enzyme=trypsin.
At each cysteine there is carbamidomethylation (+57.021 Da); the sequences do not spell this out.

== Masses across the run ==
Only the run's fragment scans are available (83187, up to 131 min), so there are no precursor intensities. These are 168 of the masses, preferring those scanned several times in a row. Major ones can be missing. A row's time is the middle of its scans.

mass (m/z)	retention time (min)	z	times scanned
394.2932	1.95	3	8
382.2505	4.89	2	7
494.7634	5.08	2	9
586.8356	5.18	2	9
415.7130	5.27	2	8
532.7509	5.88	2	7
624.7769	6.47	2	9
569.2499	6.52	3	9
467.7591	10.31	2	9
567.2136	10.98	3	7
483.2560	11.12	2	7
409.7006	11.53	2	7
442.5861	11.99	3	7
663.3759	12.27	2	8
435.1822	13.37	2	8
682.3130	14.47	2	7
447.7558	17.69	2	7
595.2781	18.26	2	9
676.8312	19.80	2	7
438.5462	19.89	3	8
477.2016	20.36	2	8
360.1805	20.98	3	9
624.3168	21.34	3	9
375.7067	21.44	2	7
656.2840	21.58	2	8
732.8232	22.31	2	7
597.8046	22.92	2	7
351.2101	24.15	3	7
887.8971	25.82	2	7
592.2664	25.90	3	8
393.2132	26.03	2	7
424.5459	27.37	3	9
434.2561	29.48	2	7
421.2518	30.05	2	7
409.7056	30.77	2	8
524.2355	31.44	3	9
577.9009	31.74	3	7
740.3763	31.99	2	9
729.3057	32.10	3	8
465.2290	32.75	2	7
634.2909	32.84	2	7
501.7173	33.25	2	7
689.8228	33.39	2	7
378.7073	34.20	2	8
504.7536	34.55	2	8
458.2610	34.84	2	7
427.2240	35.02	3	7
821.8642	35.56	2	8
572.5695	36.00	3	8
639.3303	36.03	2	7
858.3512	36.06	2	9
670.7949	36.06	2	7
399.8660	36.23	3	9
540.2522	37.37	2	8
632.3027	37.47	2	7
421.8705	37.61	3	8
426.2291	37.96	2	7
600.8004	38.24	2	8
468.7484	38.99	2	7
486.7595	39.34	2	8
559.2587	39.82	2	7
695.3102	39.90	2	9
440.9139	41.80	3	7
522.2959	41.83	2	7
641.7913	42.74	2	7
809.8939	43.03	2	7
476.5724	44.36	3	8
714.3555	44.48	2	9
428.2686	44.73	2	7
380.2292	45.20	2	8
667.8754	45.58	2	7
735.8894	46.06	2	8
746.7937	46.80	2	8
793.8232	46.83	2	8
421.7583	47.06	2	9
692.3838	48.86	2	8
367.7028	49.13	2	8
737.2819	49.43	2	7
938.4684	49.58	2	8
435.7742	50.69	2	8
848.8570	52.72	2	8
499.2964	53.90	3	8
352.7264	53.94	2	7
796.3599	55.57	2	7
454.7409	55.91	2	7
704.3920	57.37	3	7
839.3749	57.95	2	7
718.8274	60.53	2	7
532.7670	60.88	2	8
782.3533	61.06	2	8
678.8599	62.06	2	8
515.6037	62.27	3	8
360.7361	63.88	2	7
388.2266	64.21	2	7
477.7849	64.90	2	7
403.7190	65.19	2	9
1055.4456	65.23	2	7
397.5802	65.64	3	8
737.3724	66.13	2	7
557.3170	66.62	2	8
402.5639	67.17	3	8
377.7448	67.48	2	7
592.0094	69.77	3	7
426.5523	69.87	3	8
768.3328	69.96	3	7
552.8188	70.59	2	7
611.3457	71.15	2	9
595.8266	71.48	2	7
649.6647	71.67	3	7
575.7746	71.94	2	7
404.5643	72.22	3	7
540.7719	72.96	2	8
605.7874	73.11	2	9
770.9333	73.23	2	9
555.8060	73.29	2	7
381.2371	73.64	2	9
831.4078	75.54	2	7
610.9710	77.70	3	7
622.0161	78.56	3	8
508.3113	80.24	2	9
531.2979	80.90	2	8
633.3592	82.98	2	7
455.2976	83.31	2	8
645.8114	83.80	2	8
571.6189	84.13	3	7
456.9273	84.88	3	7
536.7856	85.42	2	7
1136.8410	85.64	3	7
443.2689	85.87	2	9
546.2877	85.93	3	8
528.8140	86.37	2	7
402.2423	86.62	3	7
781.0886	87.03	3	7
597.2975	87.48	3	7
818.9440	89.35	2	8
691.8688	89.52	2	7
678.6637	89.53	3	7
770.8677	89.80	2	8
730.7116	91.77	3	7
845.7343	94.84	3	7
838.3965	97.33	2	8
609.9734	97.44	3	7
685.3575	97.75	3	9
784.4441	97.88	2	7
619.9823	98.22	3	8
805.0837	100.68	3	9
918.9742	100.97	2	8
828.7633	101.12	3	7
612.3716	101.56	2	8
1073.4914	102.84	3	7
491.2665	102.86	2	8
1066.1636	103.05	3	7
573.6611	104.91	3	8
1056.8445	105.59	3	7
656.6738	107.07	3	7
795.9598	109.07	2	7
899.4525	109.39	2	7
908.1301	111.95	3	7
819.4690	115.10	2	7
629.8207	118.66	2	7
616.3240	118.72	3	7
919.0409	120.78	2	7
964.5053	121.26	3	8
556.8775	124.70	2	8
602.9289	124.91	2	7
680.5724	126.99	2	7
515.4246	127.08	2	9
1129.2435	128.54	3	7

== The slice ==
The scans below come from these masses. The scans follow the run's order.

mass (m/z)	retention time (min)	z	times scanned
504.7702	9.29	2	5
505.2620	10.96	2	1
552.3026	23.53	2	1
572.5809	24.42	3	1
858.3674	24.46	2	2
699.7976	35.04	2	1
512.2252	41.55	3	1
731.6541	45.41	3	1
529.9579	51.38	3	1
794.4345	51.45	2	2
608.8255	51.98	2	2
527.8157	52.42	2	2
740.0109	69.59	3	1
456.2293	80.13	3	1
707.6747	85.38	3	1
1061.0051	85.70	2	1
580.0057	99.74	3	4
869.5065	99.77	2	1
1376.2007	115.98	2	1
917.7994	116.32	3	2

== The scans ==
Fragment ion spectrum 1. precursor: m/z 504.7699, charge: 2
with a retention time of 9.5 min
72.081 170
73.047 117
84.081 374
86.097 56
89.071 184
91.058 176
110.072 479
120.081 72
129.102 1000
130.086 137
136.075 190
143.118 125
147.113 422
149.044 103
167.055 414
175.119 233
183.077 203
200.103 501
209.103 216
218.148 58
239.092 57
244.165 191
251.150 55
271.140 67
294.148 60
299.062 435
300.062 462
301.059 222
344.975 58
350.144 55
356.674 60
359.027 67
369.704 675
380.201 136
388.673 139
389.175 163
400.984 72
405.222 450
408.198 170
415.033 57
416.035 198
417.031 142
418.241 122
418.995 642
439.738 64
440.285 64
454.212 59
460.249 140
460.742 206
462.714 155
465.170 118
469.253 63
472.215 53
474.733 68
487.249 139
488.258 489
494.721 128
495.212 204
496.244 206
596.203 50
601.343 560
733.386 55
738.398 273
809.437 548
Fragment ions:
175.119 → y1 +R
488.258 → y5
601.343 → y6 +I
738.398 → y7 +H
369.704 → y7^2+
809.437 → y8 +A
405.222 → y8^2+
469.253 → y9^2+ +Q
200.103 → b2 +AQ
271.140 → b3 +A
408.198 → b4 +H
460.742 → y9-NH3^2+
183.077 → b2-NH3
380.201 → a4
86.097 → imm L/I
110.072 → imm H
Proposed peptides:
  AQAHINAGAR (confidence 0.99)

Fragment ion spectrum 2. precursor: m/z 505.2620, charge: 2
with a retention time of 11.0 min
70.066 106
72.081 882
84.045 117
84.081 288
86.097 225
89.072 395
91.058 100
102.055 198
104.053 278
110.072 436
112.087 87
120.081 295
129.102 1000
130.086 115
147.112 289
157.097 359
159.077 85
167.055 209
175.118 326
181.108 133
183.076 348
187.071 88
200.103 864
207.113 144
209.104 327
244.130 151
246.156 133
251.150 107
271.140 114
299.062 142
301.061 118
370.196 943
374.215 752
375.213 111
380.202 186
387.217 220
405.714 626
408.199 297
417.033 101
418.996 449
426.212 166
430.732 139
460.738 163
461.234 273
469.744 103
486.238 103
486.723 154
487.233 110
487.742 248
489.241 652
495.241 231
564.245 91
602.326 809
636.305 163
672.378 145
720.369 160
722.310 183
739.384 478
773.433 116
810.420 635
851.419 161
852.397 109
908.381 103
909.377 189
Relative to scan 1, the neutral mass is about 0.98 Da heavier. The peaks in common include scan 1's b2, b3, b4 and y1. Moved by the same mass, divided by the ion's charge: that scan's y5 to 489.241, y6 to 602.326, y7 to 739.384, y7^2+ to 370.196, y8 to 810.420.
Fragment ions:
175.118 → y1 +R
246.156 → y2 +A
374.215 → y4 +AG
489.241 → y5 +N[Deamidated]
602.326 → y6 +I
739.384 → y7 +H
370.196 → y7^2+
810.420 → y8 +A
405.714 → y8^2+
469.744 → y9^2+ +Q
200.103 → b2 +AQ
271.140 → b3 +A
408.199 → b4 +H
636.305 → b6 +IN[Deamidated]
461.234 → y9-NH3^2+
183.076 → b2-NH3
380.202 → a4
159.077 → internal N[Deamidated]A-CO
181.108 → internal AH-CO
187.071 → internal N[Deamidated]A
209.104 → internal AH
251.150 → internal HI
84.045 → imm Q-NH3
86.097 → imm L/I
110.072 → imm H
112.087 → imm R-NH3
Proposed peptides:
  AQAHIN[Deamidated]AGAR (confidence 0.99)

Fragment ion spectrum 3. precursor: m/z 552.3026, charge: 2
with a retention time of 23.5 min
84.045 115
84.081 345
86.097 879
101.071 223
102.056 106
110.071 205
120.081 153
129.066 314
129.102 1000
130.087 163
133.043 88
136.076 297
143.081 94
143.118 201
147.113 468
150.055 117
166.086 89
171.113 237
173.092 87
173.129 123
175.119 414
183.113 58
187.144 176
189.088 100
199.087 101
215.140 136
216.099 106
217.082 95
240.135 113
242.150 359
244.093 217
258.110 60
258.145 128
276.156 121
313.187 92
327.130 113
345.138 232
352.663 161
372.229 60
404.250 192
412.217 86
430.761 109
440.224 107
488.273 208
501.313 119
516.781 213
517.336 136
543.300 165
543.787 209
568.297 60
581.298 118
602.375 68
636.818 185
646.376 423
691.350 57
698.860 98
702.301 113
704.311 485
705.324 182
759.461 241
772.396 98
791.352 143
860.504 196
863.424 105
Fragment ions:
147.113 → y1 +K
276.156 → y2 +E
404.250 → y3 +K
517.336 → y4 +I
646.376 → y5 +E
759.461 → y6 +I
860.504 → y7 +T
430.761 → y7^2+
488.273 → y8^2+ +D
516.781 → y9^2+ +G
129.066 → b2 +AG
244.093 → b3 +D
345.138 → b4 +T
129.102 → y1-H2O
130.087 → y1-NH3
258.145 → y2-H2O
327.130 → b4-H2O
101.071 → a2
216.099 → a3
543.300 → precursor-H2O^2+
543.787 → precursor-NH3^2+
187.144 → internal TI-CO
189.088 → internal DT-CO
215.140 → internal TI
217.082 → internal DT
84.045 → imm E-H2O
84.081 → imm K-NH3
86.097 → imm L/I
102.056 → imm E
Proposed peptides:
  AGDTIEIKEK (confidence 0.99)

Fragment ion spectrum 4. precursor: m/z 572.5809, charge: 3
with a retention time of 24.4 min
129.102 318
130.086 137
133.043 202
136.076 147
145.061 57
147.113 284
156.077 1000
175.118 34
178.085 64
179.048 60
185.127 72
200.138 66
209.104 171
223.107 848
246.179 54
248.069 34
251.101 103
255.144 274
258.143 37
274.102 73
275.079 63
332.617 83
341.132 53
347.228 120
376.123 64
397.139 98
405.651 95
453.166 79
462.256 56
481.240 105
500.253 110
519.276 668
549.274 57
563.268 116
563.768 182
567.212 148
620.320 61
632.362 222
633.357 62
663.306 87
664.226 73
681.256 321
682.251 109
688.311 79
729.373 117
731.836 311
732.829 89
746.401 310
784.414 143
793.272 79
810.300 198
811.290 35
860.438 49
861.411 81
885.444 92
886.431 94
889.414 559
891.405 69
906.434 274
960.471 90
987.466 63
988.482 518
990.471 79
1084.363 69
Fragment ions:
147.113 → y1 +K
246.179 → y2 +V
347.228 → y3 +T
462.256 → y4 +D
519.276 → y5 +G
632.362 → y6 +I
746.401 → y7 +N
906.434 → y8 +C
209.104 → b2 +AH
453.166 → b4 +DE
567.212 → b5 +N
681.256 → b6 +N
341.132 → b6^2+
810.300 → b7 +E
405.651 → b7^2+
1084.363 → b9 +CN
129.102 → y1-H2O
130.086 → y1-NH3
729.373 → y7-NH3
889.414 → y8-NH3
664.226 → b6-NH3
332.617 → b6-NH3^2+
793.272 → b7-NH3
397.139 → b7-NH3^2+
274.102 → internal GDT
275.079 → internal CN
133.043 → imm C(cam)
Proposed peptides:
  AHDENNECNIGDTVK (confidence 0.99)

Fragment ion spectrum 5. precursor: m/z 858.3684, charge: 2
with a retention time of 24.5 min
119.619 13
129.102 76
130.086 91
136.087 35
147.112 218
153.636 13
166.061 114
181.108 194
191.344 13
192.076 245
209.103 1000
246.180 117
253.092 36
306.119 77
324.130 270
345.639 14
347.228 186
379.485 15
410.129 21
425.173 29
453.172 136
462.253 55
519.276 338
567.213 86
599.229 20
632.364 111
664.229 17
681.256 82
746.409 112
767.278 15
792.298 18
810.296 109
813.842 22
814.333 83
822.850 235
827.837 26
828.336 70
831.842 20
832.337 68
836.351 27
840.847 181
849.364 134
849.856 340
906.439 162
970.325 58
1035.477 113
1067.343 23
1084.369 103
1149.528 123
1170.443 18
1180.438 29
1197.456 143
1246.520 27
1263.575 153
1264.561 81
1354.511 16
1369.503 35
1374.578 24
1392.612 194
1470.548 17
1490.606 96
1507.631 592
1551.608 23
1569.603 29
Same neutral mass as scan 4, in a different charge state and at about the same time. The peaks in common include scan 4's y1, y2, y3, y4, y5, y6, y7 and y8.
Fragment ions:
147.112 → y1 +K
246.180 → y2 +V
347.228 → y3 +T
462.253 → y4 +D
519.276 → y5 +G
632.364 → y6 +I
746.409 → y7 +N
906.439 → y8 +C
1035.477 → y9 +E
1149.528 → y10 +N
1263.575 → y11 +N
1392.612 → y12 +E
1507.631 → y13 +D
822.850 → y14^2+ +H
209.103 → b2 +AH
324.130 → b3 +D
453.172 → b4 +E
567.213 → b5 +N
681.256 → b6 +N
810.296 → b7 +E
970.325 → b8 +C
1084.369 → b9 +N
1197.456 → b10 +I
599.229 → b10^2+
1369.503 → b12 +GD
1470.548 → b13 +T
1569.603 → b14 +V
129.102 → y1-H2O
130.086 → y1-NH3
1246.520 → y11-NH3
1374.578 → y12-H2O
1490.606 → y13-NH3
813.842 → y14-H2O^2+
814.333 → y14-NH3^2+
306.119 → b3-H2O
664.229 → b6-NH3
792.298 → b7-H2O
1067.343 → b9-NH3
1180.438 → b10-NH3
1551.608 → b14-H2O
181.108 → a2
849.364 → precursor-H2O^2+
849.856 → precursor-NH3^2+
253.092 → internal HD
Proposed peptides:
  AHDENNECNIGDTVK (confidence 0.99)

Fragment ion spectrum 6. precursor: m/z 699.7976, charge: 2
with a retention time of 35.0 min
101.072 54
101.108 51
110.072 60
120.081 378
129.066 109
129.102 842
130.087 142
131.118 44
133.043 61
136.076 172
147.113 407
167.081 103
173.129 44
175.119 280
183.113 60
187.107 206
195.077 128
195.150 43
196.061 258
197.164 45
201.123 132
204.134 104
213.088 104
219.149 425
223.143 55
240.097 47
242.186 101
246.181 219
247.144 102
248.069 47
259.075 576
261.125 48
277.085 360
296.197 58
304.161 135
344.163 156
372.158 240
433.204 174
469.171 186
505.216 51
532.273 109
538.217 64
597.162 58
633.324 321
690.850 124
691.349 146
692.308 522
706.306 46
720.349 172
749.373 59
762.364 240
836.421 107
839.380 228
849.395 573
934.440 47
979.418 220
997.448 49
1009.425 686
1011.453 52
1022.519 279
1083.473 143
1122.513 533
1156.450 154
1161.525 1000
Fragment ions:
175.119 → y1 +R
304.161 → y2 +E
433.204 → y3 +E
532.273 → y4 +V
633.324 → y5 +T
762.364 → y6 +E
849.395 → y7 +S
1009.425 → y8 +C
505.216 → y8^2+
1122.513 → y9 +I
277.085 → b2 +EM[Oxidation]
213.088 → b2-CH4SO
259.075 → b2-H2O
372.158 → b3-H2O
133.043 → imm C(cam)
Proposed peptides:
  EM[Oxidation]ICSETVEER (confidence 0.99)

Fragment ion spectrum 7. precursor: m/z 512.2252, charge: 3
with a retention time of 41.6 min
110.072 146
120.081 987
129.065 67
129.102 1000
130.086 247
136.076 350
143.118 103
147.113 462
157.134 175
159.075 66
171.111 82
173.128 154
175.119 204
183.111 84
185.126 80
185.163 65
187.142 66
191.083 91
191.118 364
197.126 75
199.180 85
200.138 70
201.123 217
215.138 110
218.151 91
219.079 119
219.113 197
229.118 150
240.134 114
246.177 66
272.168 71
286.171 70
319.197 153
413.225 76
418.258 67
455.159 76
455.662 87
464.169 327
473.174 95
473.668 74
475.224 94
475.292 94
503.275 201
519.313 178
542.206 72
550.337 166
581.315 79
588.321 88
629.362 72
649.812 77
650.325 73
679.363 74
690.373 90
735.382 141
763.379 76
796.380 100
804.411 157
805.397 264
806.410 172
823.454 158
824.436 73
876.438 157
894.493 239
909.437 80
Fragment ions: none made
Proposed peptides: no confident match

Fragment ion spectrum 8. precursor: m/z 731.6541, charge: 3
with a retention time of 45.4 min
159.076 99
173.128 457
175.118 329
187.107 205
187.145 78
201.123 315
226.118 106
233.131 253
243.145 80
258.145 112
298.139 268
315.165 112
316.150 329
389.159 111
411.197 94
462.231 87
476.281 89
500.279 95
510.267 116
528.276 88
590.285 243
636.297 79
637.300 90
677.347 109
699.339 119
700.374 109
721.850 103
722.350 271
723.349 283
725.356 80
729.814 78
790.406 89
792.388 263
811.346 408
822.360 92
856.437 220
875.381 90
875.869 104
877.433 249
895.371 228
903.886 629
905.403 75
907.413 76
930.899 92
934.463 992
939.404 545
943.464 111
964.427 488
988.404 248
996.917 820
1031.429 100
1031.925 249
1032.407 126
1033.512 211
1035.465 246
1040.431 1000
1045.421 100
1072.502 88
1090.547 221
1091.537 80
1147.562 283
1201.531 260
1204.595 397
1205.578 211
Fragment ions: none made
Proposed peptides: not identified

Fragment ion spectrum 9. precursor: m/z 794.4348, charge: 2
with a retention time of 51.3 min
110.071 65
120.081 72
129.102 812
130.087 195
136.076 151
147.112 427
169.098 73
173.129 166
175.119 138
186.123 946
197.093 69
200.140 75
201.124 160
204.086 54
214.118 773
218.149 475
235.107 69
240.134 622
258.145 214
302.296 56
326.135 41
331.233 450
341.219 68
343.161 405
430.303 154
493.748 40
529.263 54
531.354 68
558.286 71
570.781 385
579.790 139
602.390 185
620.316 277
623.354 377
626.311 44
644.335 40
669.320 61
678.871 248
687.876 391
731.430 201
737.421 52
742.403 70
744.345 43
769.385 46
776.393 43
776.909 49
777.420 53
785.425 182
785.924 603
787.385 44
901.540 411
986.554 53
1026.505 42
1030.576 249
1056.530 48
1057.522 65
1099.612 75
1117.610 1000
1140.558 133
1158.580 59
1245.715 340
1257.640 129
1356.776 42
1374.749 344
Fragment ions:
147.112 → y1 +K
218.149 → y2 +A
331.233 → y3 +L
430.303 → y4 +V
531.354 → y5 +T
602.390 → y6 +A
731.430 → y7 +E
901.540 → y9 +GL
1030.576 → y10 +E
1117.610 → y11 +S
1245.715 → y12 +K
623.354 → y12^2+
1374.749 → y13 +E
687.876 → y13^2+
737.421 → y14^2+ +V
214.118 → b2 +NV
343.161 → b3 +E
558.286 → b5 +KS
744.345 → b7 +EG
493.748 → b9^2+ +LE
1057.522 → b10 +A
529.263 → b10^2+
1158.580 → b11 +T
579.790 → b11^2+
1257.640 → b12 +V
129.102 → y1-H2O
130.087 → y1-NH3
200.140 → y2-H2O
201.124 → y2-NH3
1099.612 → y11-H2O
678.871 → y13-H2O^2+
197.093 → b2-NH3
326.135 → b3-NH3
669.320 → b6-H2O
1140.558 → b11-H2O
570.781 → b11-H2O^2+
620.316 → b12-H2O^2+
186.123 → a2
785.425 → precursor-H2O^2+
785.924 → precursor-NH3^2+
240.134 → internal EK-H2O
258.145 → internal EK
Proposed peptides:
  NVEKSEGLEATVLAK (confidence 0.99)

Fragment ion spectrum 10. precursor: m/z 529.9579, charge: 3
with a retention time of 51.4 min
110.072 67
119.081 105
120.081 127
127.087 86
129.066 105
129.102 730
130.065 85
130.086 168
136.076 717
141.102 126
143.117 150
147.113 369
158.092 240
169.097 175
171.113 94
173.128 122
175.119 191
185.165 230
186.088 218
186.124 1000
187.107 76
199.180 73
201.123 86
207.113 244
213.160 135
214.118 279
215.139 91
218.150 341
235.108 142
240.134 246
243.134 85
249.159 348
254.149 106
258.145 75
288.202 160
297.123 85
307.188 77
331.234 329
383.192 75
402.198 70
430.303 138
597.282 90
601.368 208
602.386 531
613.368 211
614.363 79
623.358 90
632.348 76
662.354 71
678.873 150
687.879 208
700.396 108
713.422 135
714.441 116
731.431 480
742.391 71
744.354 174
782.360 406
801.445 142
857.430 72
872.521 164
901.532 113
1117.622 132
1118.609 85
Same neutral mass as scan 9, at another charge and at about the same time. Shared peaks include that scan's y3, y4, y6, y7, y9, y11, y12^2+ and y13^2+.
Fragment ions:
147.113 → y1 +K
218.150 → y2 +A
331.234 → y3 +L
430.303 → y4 +V
602.386 → y6 +AT
731.431 → y7 +E
901.532 → y9 +GL
1117.622 → y11 +SE
623.358 → y12^2+ +K
687.879 → y13^2+ +E
214.118 → b2 +NV
744.354 → b7
857.430 → b8 +L
129.102 → y1-H2O
130.086 → y1-NH3
201.123 → y2-NH3
713.422 → y7-H2O
678.873 → y13-H2O^2+
186.124 → a2
402.198 → internal KSEG
Proposed peptides:
  NVEKSEGLEATVLAK (confidence 0.99)

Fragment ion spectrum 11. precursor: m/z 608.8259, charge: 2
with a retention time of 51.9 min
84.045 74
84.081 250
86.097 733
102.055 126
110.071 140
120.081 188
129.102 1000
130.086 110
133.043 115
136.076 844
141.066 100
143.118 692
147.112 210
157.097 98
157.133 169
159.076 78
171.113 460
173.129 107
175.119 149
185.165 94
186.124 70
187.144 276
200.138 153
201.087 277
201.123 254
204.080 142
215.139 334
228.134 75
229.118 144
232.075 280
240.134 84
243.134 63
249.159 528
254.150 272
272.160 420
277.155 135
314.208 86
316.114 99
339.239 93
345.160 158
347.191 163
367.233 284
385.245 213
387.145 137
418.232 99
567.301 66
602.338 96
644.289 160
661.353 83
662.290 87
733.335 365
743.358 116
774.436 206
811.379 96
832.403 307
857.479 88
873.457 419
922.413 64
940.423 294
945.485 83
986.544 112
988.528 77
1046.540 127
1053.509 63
Fragment ions:
347.191 → y3 +KEA
418.232 → y4 +A
662.290 → y6 +DE
733.335 → y7 +A
832.403 → y8 +V
945.485 → y9 +L
1046.540 → y10 +T
171.113 → b2 +AV
272.160 → b3 +T
385.245 → b4 +L
201.087 → y2-H2O
644.289 → y6-H2O
254.150 → b3-H2O
367.233 → b4-H2O
143.118 → a2
314.208 → internal VTL
316.114 → internal ADE
84.045 → imm E-H2O
84.081 → imm K-NH3
86.097 → imm L/I
102.055 → imm E
Proposed peptides:
  AVTLVADEAKEA (confidence 0.99)

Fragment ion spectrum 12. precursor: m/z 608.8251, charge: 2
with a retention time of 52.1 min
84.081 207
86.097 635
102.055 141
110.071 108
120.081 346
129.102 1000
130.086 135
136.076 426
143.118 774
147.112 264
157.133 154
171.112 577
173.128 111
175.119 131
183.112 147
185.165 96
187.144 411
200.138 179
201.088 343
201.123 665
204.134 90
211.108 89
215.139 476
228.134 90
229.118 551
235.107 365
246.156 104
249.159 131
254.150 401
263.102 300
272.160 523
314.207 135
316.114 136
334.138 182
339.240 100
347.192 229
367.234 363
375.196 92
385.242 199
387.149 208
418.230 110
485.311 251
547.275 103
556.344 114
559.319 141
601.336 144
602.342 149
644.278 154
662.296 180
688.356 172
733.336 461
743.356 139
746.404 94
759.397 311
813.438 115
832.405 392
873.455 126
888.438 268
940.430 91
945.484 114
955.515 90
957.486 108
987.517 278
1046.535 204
The same precursor as scan 11 and at about the same time. The peaks in common include scan 11's b4, y3, y4, y6, y7, y8, y9 and y10.
Fragment ions:
347.192 → y3 +KEA
418.230 → y4 +A
547.275 → y5 +E
662.296 → y6 +D
733.336 → y7 +A
832.405 → y8 +V
945.484 → y9 +L
1046.535 → y10 +T
171.112 → b2 +AV
272.160 → b3 +T
385.242 → b4 +L
201.088 → y2-H2O
644.278 → y6-H2O
254.150 → b3-H2O
367.234 → b4-H2O
143.118 → a2
314.207 → internal VTL
316.114 → internal ADE
387.149 → internal ADEA
84.081 → imm K-NH3
86.097 → imm L/I
102.055 → imm E
Proposed peptides:
  AVTLVADEAKEA (confidence 0.99)
Further peaks fit a co-eluting peptide: DFAAEQAPIQK (2+, m/z 609.31): y1 147.112, b2 263.102, b3 334.138, y4 485.311, y5 556.344, y9 955.515

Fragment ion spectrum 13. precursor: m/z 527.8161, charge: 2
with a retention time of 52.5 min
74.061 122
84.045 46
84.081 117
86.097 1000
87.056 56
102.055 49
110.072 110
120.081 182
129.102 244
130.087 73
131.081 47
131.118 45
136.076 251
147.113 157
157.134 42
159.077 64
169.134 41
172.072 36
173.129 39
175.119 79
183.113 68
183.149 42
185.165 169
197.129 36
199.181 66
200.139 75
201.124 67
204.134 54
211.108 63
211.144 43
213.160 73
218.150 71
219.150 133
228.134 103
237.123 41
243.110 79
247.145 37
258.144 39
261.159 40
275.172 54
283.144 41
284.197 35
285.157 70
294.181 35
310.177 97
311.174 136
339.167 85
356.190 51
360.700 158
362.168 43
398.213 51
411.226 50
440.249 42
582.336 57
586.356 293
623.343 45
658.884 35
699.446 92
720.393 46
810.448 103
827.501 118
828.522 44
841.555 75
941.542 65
Fragment ions:
147.113 → y1 +K
275.172 → y2 +Q
586.356 → y5 +PTI
699.446 → y6 +L
827.501 → y8 +GA
941.542 → y9 +N
228.134 → b2 +IN
285.157 → b3 +G
356.190 → b4 +A
129.102 → y1-H2O
130.087 → y1-NH3
258.144 → y2-NH3
211.108 → b2-NH3
339.167 → b4-NH3
200.139 → a2
243.110 → internal NGA
440.249 → internal PTIQ
74.061 → imm T
84.045 → imm Q-NH3
84.081 → imm K-NH3
86.097 → imm L/I
87.056 → imm N
Proposed peptides:
  INGALPTIQK (confidence 0.99)

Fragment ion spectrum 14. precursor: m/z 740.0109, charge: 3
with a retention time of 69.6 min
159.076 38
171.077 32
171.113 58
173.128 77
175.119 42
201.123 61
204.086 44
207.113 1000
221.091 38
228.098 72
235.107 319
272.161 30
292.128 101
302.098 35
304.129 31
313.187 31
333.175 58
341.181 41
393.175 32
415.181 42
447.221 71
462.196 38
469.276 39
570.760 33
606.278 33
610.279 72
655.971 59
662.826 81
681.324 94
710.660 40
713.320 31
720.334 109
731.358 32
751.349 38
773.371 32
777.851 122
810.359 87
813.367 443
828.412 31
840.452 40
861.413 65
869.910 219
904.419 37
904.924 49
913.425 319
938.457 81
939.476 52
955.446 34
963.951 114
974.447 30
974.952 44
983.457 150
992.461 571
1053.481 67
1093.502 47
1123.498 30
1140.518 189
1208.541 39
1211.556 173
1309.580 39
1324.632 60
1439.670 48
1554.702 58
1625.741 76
Fragment ions:
333.175 → y3 +GEK
447.221 → y4 +N
610.279 → y5 +Y
681.324 → y6 +A
810.359 → y7 +E
938.457 → y8 +K
1053.481 → y9 +D
1140.518 → y10 +S
570.760 → y10^2+
1211.556 → y11 +A
606.278 → y11^2+
1324.632 → y12 +L
662.826 → y12^2+
1439.670 → y13 +D
720.334 → y13^2+
1554.702 → y14 +D
777.851 → y14^2+
1625.741 → y15 +A
813.367 → y15^2+
869.910 → y16^2+ +I
913.425 → y17^2+ +S
963.951 → y18^2+ +T
992.461 → y19^2+ +G
235.107 → b2 +AY
292.128 → b3 +G
393.175 → b4 +T
1123.498 → y10-NH3
904.419 → y17-H2O^2+
904.924 → y17-NH3^2+
955.446 → y18-NH3^2+
983.457 → y19-H2O^2+
462.196 → b5-H2O
207.113 → a2
159.076 → internal GT
173.128 → internal SI-CO
201.123 → internal SI
221.091 → internal YG
272.161 → internal SIA
302.098 → internal ADD
415.181 → internal IADD
Proposed peptides:
  AYGTSIADDLASDKEAYNGEK (confidence 0.99)

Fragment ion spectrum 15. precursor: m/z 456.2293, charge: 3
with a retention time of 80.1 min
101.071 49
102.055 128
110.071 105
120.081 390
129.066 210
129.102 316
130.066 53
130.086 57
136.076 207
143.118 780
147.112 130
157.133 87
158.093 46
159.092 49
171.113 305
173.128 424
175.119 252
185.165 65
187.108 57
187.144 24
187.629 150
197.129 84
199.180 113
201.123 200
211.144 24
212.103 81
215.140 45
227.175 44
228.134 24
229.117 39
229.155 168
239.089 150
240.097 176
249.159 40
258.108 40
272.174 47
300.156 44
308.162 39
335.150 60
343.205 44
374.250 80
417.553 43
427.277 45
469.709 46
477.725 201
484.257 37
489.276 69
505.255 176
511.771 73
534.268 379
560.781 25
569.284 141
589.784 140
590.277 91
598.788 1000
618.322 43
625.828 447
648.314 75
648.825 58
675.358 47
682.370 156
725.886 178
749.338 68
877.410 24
Fragment ions:
175.119 → y1 +R
335.150 → y2 +C
505.255 → y4 +GL
675.358 → y6 +GI
477.725 → y9^2+ +GAE[Cation:Na]
534.268 → y10^2+ +L
598.788 → y11^2+ +E
171.113 → b2 +AV
300.156 → b3 +E
749.338 → b8
158.093 → y1-NH3
589.784 → y11-H2O^2+
590.277 → y11-NH3^2+
143.118 → a2
101.071 → internal GA-CO
129.066 → internal GA
201.123 → internal VE-CO
228.134 → internal GIG
229.117 → internal VE
102.055 → imm E
Proposed peptides:
  AVELGAEGIGLCR plus a sodium ion in place of a proton (+21.982 Da), site not determined (confidence 0.90)

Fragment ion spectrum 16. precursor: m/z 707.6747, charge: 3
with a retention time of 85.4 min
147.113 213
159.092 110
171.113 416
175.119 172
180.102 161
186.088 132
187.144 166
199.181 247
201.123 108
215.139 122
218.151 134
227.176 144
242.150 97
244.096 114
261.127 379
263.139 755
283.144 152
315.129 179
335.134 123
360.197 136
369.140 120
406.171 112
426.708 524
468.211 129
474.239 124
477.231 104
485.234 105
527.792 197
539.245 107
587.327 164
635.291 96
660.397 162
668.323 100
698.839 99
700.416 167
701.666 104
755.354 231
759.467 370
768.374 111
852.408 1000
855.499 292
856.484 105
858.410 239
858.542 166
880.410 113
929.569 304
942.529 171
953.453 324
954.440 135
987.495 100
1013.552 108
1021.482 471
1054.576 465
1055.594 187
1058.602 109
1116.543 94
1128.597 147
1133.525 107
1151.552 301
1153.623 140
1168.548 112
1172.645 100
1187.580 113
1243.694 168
Fragment ions:
147.113 → y1 +K
218.151 → y2 +A
668.323 → y6
755.354 → y7 +S
852.408 → y8 +P
426.708 → y8^2+
953.453 → y9 +T
477.231 → y9^2+
171.113 → b2 +LG
858.410 → b8
1021.482 → b9 +Y
1168.548 → b10 +F
201.123 → y2-NH3
263.139 → b5-H2O^2+
701.666 → precursor-H2O^3+
Proposed peptides:
  LGEKDVTDYFTPSYDATAK (confidence 0.99)

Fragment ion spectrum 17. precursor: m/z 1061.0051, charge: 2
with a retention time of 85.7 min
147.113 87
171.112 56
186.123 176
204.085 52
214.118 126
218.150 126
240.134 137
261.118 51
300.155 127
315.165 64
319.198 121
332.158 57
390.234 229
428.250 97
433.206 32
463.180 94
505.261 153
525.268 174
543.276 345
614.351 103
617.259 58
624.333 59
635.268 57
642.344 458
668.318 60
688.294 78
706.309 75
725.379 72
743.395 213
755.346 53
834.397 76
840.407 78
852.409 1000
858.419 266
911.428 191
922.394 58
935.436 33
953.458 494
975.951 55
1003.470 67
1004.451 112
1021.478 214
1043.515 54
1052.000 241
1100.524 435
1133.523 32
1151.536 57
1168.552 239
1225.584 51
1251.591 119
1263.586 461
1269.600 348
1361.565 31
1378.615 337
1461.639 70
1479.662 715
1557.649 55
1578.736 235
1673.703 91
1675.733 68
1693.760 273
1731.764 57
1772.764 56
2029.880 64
Same neutral mass as scan 16, in a different charge state and at about the same time. Recurring here: that scan's b8, b9, b10, y1, y2, y6, y8 and y9.
Fragment ions:
147.113 → y1 +K
218.150 → y2 +A
319.198 → y3 +T
390.234 → y4 +A
505.261 → y5 +D
668.318 → y6 +Y
852.409 → y8 +PS
953.458 → y9 +T
1100.524 → y10 +F
1263.586 → y11 +Y
1378.615 → y12 +D
1479.662 → y13 +T
1578.736 → y14 +V
1693.760 → y15 +D
911.428 → y16^2+ +K
975.951 → y17^2+ +E
171.112 → b2 +LG
300.155 → b3 +E
428.250 → b4 +K
543.276 → b5 +D
642.344 → b6 +V
743.395 → b7 +T
858.419 → b8 +D
1021.478 → b9 +Y
1168.552 → b10 +F
1269.600 → b11 +T
1731.764 → b15
834.397 → y8-H2O
1461.639 → y13-H2O
1675.733 → y15-H2O
525.268 → b5-H2O
624.333 → b6-H2O
725.379 → b7-H2O
840.407 → b8-H2O
1003.470 → b9-H2O
1251.591 → b11-H2O
614.351 → a6
1052.000 → precursor-H2O^2+
315.165 → internal GEK
433.206 → internal FTPS
463.180 → internal PSYD
635.268 → internal PSYDAT
Proposed peptides:
  LGEKDVTDYFTPSYDATAK (confidence 0.99)

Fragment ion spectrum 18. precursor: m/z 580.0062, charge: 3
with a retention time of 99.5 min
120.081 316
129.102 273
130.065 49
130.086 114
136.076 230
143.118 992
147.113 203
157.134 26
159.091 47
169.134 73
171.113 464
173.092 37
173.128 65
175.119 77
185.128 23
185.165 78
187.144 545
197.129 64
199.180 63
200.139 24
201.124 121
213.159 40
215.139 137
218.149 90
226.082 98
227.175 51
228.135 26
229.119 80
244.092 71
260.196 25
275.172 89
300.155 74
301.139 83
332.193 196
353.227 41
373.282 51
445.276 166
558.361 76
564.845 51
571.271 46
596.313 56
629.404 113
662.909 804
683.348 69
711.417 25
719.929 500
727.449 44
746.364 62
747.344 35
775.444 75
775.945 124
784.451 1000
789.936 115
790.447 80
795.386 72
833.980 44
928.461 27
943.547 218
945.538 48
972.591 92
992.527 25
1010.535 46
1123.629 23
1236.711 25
Fragment ions:
147.113 → y1 +K
218.149 → y2 +A
275.172 → y3 +G
332.193 → y4 +G
445.276 → y5 +L
558.361 → y6 +I
629.404 → y7 +A
972.591 → y10 +PFV
564.845 → y11^2+ +R
662.909 → y13^2+ +PV
719.929 → y14^2+ +N
784.451 → y15^2+ +E
833.980 → y16^2+ +V
171.113 → b2 +AV
300.155 → b3 +E
1010.535 → b9
129.102 → y1-H2O
130.086 → y1-NH3
200.139 → y2-H2O
201.124 → y2-NH3
711.417 → y14-NH3^2+
775.444 → y15-H2O^2+
775.945 → y15-NH3^2+
992.527 → b9-H2O
143.118 → a2
157.134 → internal AI-CO
169.134 → internal PV-CO
185.128 → internal AI
197.129 → internal PV
199.180 → internal IL-CO
226.082 → internal EN-H2O
227.175 → internal IL
228.135 → internal LGG
229.119 → internal VE
244.092 → internal EN
353.227 → internal PVR
120.081 → imm F
Proposed peptides:
  AVENPVRPFVAILGGAK (confidence 0.99)

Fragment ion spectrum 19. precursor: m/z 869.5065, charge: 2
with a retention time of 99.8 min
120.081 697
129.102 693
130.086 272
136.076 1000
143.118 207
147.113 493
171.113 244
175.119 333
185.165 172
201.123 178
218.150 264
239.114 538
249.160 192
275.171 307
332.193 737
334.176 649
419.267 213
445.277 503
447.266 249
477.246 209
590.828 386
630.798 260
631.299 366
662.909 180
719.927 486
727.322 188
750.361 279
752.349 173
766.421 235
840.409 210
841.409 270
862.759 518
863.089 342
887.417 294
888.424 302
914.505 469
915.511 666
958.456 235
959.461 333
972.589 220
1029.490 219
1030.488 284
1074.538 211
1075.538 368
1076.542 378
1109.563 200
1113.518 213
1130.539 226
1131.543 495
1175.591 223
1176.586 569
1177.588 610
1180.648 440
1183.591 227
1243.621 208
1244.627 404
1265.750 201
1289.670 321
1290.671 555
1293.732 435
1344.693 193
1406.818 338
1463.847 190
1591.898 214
The same neutral mass as scan 18, at another charge and at about the same time. The peaks in common include that scan's y1, y2, y3, y4, y5, y10, y13^2+ and y14^2+.
Fragment ions:
147.113 → y1 +K
218.150 → y2 +A
275.171 → y3 +G
332.193 → y4 +G
445.277 → y5 +L
972.589 → y10
662.909 → y13^2+ +PVR
719.927 → y14^2+ +N
171.113 → b2 +AV
766.421 → b7
1180.648 → b11
590.828 → b11^2+
1293.732 → b12 +I
1406.818 → b13 +L
1463.847 → b14 +G
1591.898 → b16 +GA
129.102 → y1-H2O
130.086 → y1-NH3
201.123 → y2-NH3
143.118 → a2
120.081 → imm F
Proposed peptides:
  AVENPVRPFVAILGGAK (confidence 0.99)

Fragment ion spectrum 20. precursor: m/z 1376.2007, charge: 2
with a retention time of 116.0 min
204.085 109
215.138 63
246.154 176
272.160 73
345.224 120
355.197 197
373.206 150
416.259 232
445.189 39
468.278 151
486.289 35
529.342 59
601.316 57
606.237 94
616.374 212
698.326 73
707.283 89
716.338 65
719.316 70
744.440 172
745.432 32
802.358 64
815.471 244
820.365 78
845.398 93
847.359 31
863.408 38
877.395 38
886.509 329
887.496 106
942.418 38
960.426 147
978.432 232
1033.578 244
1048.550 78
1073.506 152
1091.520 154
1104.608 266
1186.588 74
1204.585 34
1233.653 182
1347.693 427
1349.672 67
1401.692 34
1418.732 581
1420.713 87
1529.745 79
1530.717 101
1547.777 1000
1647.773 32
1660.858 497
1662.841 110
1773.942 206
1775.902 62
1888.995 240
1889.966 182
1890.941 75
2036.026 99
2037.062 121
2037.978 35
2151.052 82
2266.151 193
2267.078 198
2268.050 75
Fragment ions:
246.154 → y2 +AR
345.224 → y3 +V
416.259 → y4 +A
529.342 → y5 +I
616.374 → y6 +S
744.440 → y7 +Q
815.471 → y8 +A
886.509 → y9 +A
1033.578 → y10 +F
1104.608 → y11 +A
1233.653 → y12 +E
1347.693 → y13 +N
1418.732 → y14 +A
1547.777 → y15 +E
1660.858 → y16 +I
1773.942 → y17 +L
1888.995 → y18 +D
2036.026 → y19 +F
2151.052 → y20 +D
272.160 → b3 +TGL
373.206 → b4 +T
486.289 → b5 +I
601.316 → b6 +D
716.338 → b7 +D
863.408 → b8 +F
978.432 → b9 +D
1091.520 → b10 +L
1204.585 → b11 +I
1647.773 → b15
1401.692 → y14-NH3
1529.745 → y15-H2O
355.197 → b4-H2O
468.278 → b5-H2O
698.326 → b7-H2O
845.398 → b8-H2O
960.426 → b9-H2O
1073.506 → b10-H2O
1186.588 → b11-H2O
215.138 → internal LT
445.189 → internal TIDD
Proposed peptides:
  TGLTIDDFDLIEANEAFAAQSIAVAR (confidence 0.99)

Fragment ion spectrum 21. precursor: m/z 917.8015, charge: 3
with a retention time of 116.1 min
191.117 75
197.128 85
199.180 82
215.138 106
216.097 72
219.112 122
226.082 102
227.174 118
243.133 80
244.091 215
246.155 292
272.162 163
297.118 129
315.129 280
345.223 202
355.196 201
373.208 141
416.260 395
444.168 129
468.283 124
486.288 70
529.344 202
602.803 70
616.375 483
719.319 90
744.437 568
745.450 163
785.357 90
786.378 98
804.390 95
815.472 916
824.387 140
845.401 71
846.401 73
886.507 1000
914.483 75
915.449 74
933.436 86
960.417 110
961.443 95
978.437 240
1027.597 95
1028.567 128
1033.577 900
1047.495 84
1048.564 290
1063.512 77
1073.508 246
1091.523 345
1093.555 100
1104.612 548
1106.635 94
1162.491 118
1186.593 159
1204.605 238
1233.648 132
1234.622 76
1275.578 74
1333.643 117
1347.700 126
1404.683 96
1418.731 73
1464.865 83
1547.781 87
Same neutral mass as scan 20, in a different charge state and at about the same time. Recurring here: that scan's y8, y9, y10, y11, y12, y13, y14 and y15.
Fragment ions:
246.155 → y2 +AR
345.223 → y3 +V
416.260 → y4 +A
529.344 → y5 +I
616.375 → y6 +S
744.437 → y7 +Q
815.472 → y8 +A
886.507 → y9 +A
1033.577 → y10 +F
1104.612 → y11 +A
1233.648 → y12 +E
1347.700 → y13 +N
1418.731 → y14 +A
1547.781 → y15 +E
272.162 → b3 +TGL
373.208 → b4 +T
486.288 → b5 +I
978.437 → b9
1091.523 → b10 +L
1204.605 → b11 +I
1333.643 → b12 +E
1404.683 → b13 +A
355.196 → b4-H2O
468.283 → b5-H2O
845.401 → b8-H2O
960.417 → b9-H2O
1073.508 → b10-H2O
1186.593 → b11-H2O
191.117 → internal AF-CO
197.128 → internal LT-H2O
199.180 → internal LI-CO
215.138 → internal LT
216.097 → internal QS
219.112 → internal AF
226.082 → internal NE-H2O
227.174 → internal LI
243.133 → internal IE
244.091 → internal NE
297.118 → internal EAN-H2O
315.129 → internal EAN
444.168 → internal EANE
846.401 → b8-H2O isotope
Proposed peptides:
  TGLTIDDFDLIEANEAFAAQSIAVAR (confidence 0.99)

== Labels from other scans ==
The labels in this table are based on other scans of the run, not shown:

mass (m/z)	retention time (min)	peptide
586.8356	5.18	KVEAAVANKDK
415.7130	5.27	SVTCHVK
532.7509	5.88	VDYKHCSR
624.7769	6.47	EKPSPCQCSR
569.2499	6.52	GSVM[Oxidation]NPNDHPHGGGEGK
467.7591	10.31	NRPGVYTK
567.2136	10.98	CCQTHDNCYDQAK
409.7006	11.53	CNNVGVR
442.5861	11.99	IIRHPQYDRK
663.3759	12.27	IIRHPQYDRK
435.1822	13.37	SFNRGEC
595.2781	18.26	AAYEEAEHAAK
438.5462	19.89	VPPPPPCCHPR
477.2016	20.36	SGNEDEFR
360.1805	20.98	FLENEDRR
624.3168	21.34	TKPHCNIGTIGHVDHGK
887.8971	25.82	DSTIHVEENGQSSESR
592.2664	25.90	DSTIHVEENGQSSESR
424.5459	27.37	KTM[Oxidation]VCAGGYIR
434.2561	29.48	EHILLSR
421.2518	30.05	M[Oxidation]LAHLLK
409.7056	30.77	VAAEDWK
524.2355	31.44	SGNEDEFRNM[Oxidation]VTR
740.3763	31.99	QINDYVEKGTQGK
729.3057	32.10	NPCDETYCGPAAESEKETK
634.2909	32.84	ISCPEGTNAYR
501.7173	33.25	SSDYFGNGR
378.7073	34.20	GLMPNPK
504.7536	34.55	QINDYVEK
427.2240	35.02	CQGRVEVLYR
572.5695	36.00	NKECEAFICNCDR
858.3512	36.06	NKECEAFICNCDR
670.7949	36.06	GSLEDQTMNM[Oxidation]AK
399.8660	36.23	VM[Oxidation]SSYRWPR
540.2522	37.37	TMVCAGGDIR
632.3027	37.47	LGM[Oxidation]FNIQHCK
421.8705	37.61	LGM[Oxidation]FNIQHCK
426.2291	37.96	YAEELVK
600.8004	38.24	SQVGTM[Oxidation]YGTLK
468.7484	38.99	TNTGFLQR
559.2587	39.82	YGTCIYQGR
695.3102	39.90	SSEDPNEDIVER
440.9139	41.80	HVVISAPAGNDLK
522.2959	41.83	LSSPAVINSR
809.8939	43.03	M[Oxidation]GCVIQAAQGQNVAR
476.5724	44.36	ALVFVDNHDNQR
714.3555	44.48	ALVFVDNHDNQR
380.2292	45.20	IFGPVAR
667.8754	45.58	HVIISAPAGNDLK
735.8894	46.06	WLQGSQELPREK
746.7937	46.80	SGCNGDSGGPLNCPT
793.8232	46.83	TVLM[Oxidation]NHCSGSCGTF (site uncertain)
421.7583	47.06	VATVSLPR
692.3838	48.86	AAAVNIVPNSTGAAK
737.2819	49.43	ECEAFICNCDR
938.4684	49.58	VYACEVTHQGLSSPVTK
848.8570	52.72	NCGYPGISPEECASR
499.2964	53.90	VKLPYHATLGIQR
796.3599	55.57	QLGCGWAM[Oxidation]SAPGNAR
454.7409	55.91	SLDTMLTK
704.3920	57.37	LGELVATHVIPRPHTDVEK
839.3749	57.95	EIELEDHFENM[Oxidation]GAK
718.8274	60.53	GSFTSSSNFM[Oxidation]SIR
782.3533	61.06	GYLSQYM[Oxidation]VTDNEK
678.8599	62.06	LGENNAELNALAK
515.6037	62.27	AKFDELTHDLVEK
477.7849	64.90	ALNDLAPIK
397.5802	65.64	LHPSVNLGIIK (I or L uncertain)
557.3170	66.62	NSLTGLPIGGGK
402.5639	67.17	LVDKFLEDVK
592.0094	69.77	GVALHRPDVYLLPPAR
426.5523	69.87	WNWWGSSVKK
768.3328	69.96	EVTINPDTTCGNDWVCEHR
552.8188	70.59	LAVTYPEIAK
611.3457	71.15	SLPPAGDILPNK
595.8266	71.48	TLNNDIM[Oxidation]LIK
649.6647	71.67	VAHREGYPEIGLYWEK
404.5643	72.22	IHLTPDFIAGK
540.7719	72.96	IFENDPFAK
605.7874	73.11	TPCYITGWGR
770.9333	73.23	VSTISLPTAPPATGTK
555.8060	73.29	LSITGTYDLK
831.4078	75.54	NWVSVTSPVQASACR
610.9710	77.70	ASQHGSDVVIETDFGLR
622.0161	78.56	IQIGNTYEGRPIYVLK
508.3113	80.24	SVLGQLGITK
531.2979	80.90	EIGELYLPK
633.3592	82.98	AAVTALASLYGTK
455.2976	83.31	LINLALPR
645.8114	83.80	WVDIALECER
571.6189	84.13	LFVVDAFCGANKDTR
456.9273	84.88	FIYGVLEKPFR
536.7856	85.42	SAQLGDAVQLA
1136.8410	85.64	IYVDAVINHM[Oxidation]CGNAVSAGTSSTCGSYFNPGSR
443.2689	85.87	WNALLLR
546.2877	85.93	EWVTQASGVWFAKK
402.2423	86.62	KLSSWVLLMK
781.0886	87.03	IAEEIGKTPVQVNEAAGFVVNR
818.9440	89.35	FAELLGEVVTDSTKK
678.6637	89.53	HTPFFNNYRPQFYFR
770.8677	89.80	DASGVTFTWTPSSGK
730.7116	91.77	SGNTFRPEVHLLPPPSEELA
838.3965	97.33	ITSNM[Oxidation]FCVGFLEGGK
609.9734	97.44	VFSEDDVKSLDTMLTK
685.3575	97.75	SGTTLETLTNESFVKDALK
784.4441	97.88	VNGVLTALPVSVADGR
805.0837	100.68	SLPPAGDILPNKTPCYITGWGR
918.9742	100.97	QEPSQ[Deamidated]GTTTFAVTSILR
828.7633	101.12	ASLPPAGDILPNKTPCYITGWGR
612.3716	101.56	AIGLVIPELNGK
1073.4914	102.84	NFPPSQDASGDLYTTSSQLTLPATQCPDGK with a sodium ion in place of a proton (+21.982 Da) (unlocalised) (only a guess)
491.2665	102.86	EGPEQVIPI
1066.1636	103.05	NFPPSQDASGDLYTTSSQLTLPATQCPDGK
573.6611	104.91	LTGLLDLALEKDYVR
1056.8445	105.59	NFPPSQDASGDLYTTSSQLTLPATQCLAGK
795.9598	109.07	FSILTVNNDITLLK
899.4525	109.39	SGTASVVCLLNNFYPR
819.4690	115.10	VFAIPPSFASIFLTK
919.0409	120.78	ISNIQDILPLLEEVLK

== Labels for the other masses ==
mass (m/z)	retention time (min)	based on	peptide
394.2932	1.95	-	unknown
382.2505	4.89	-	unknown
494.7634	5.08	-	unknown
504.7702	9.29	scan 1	AQAHINAGAR
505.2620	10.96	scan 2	AQAHIN[Deamidated]AGAR
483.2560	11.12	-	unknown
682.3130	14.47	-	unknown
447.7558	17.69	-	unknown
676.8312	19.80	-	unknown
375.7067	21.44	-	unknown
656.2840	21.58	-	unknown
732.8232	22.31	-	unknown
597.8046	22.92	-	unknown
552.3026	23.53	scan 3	AGDTIEIKEK
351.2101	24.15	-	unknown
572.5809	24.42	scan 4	AHDENNECNIGDTVK
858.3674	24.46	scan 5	AHDENNECNIGDTVK
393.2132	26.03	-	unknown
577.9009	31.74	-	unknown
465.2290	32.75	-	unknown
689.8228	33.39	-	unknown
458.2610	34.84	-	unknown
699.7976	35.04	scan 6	EM[Oxidation]ICSETVEER
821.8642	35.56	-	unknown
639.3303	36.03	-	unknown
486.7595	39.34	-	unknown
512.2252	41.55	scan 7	unknown
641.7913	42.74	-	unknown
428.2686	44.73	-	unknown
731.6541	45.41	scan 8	unknown
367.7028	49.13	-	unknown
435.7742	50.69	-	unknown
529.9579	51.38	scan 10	NVEKSEGLEATVLAK
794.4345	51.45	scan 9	NVEKSEGLEATVLAK
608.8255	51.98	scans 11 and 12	AVTLVADEAKEA
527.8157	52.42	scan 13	INGALPTIQK
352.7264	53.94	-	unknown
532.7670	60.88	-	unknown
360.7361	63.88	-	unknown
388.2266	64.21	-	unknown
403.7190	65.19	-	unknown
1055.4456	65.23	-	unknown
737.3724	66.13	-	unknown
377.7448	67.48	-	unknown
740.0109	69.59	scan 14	AYGTSIADDLASDKEAYNGEK
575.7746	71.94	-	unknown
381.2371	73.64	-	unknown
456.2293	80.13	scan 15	AVELGAEGIGLCR and a sodium ion in place of a proton (+21.982 Da), position not fixed by the fragments
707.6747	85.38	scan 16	LGEKDVTDYFTPSYDATAK
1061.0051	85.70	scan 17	LGEKDVTDYFTPSYDATAK
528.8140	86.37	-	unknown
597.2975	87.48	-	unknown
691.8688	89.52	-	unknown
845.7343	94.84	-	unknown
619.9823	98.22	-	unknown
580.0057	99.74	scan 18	AVENPVRPFVAILGGAK
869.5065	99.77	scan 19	AVENPVRPFVAILGGAK
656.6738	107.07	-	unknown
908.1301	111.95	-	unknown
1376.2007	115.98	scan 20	TGLTIDDFDLIEANEAFAAQSIAVAR
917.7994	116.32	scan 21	TGLTIDDFDLIEANEAFAAQSIAVAR
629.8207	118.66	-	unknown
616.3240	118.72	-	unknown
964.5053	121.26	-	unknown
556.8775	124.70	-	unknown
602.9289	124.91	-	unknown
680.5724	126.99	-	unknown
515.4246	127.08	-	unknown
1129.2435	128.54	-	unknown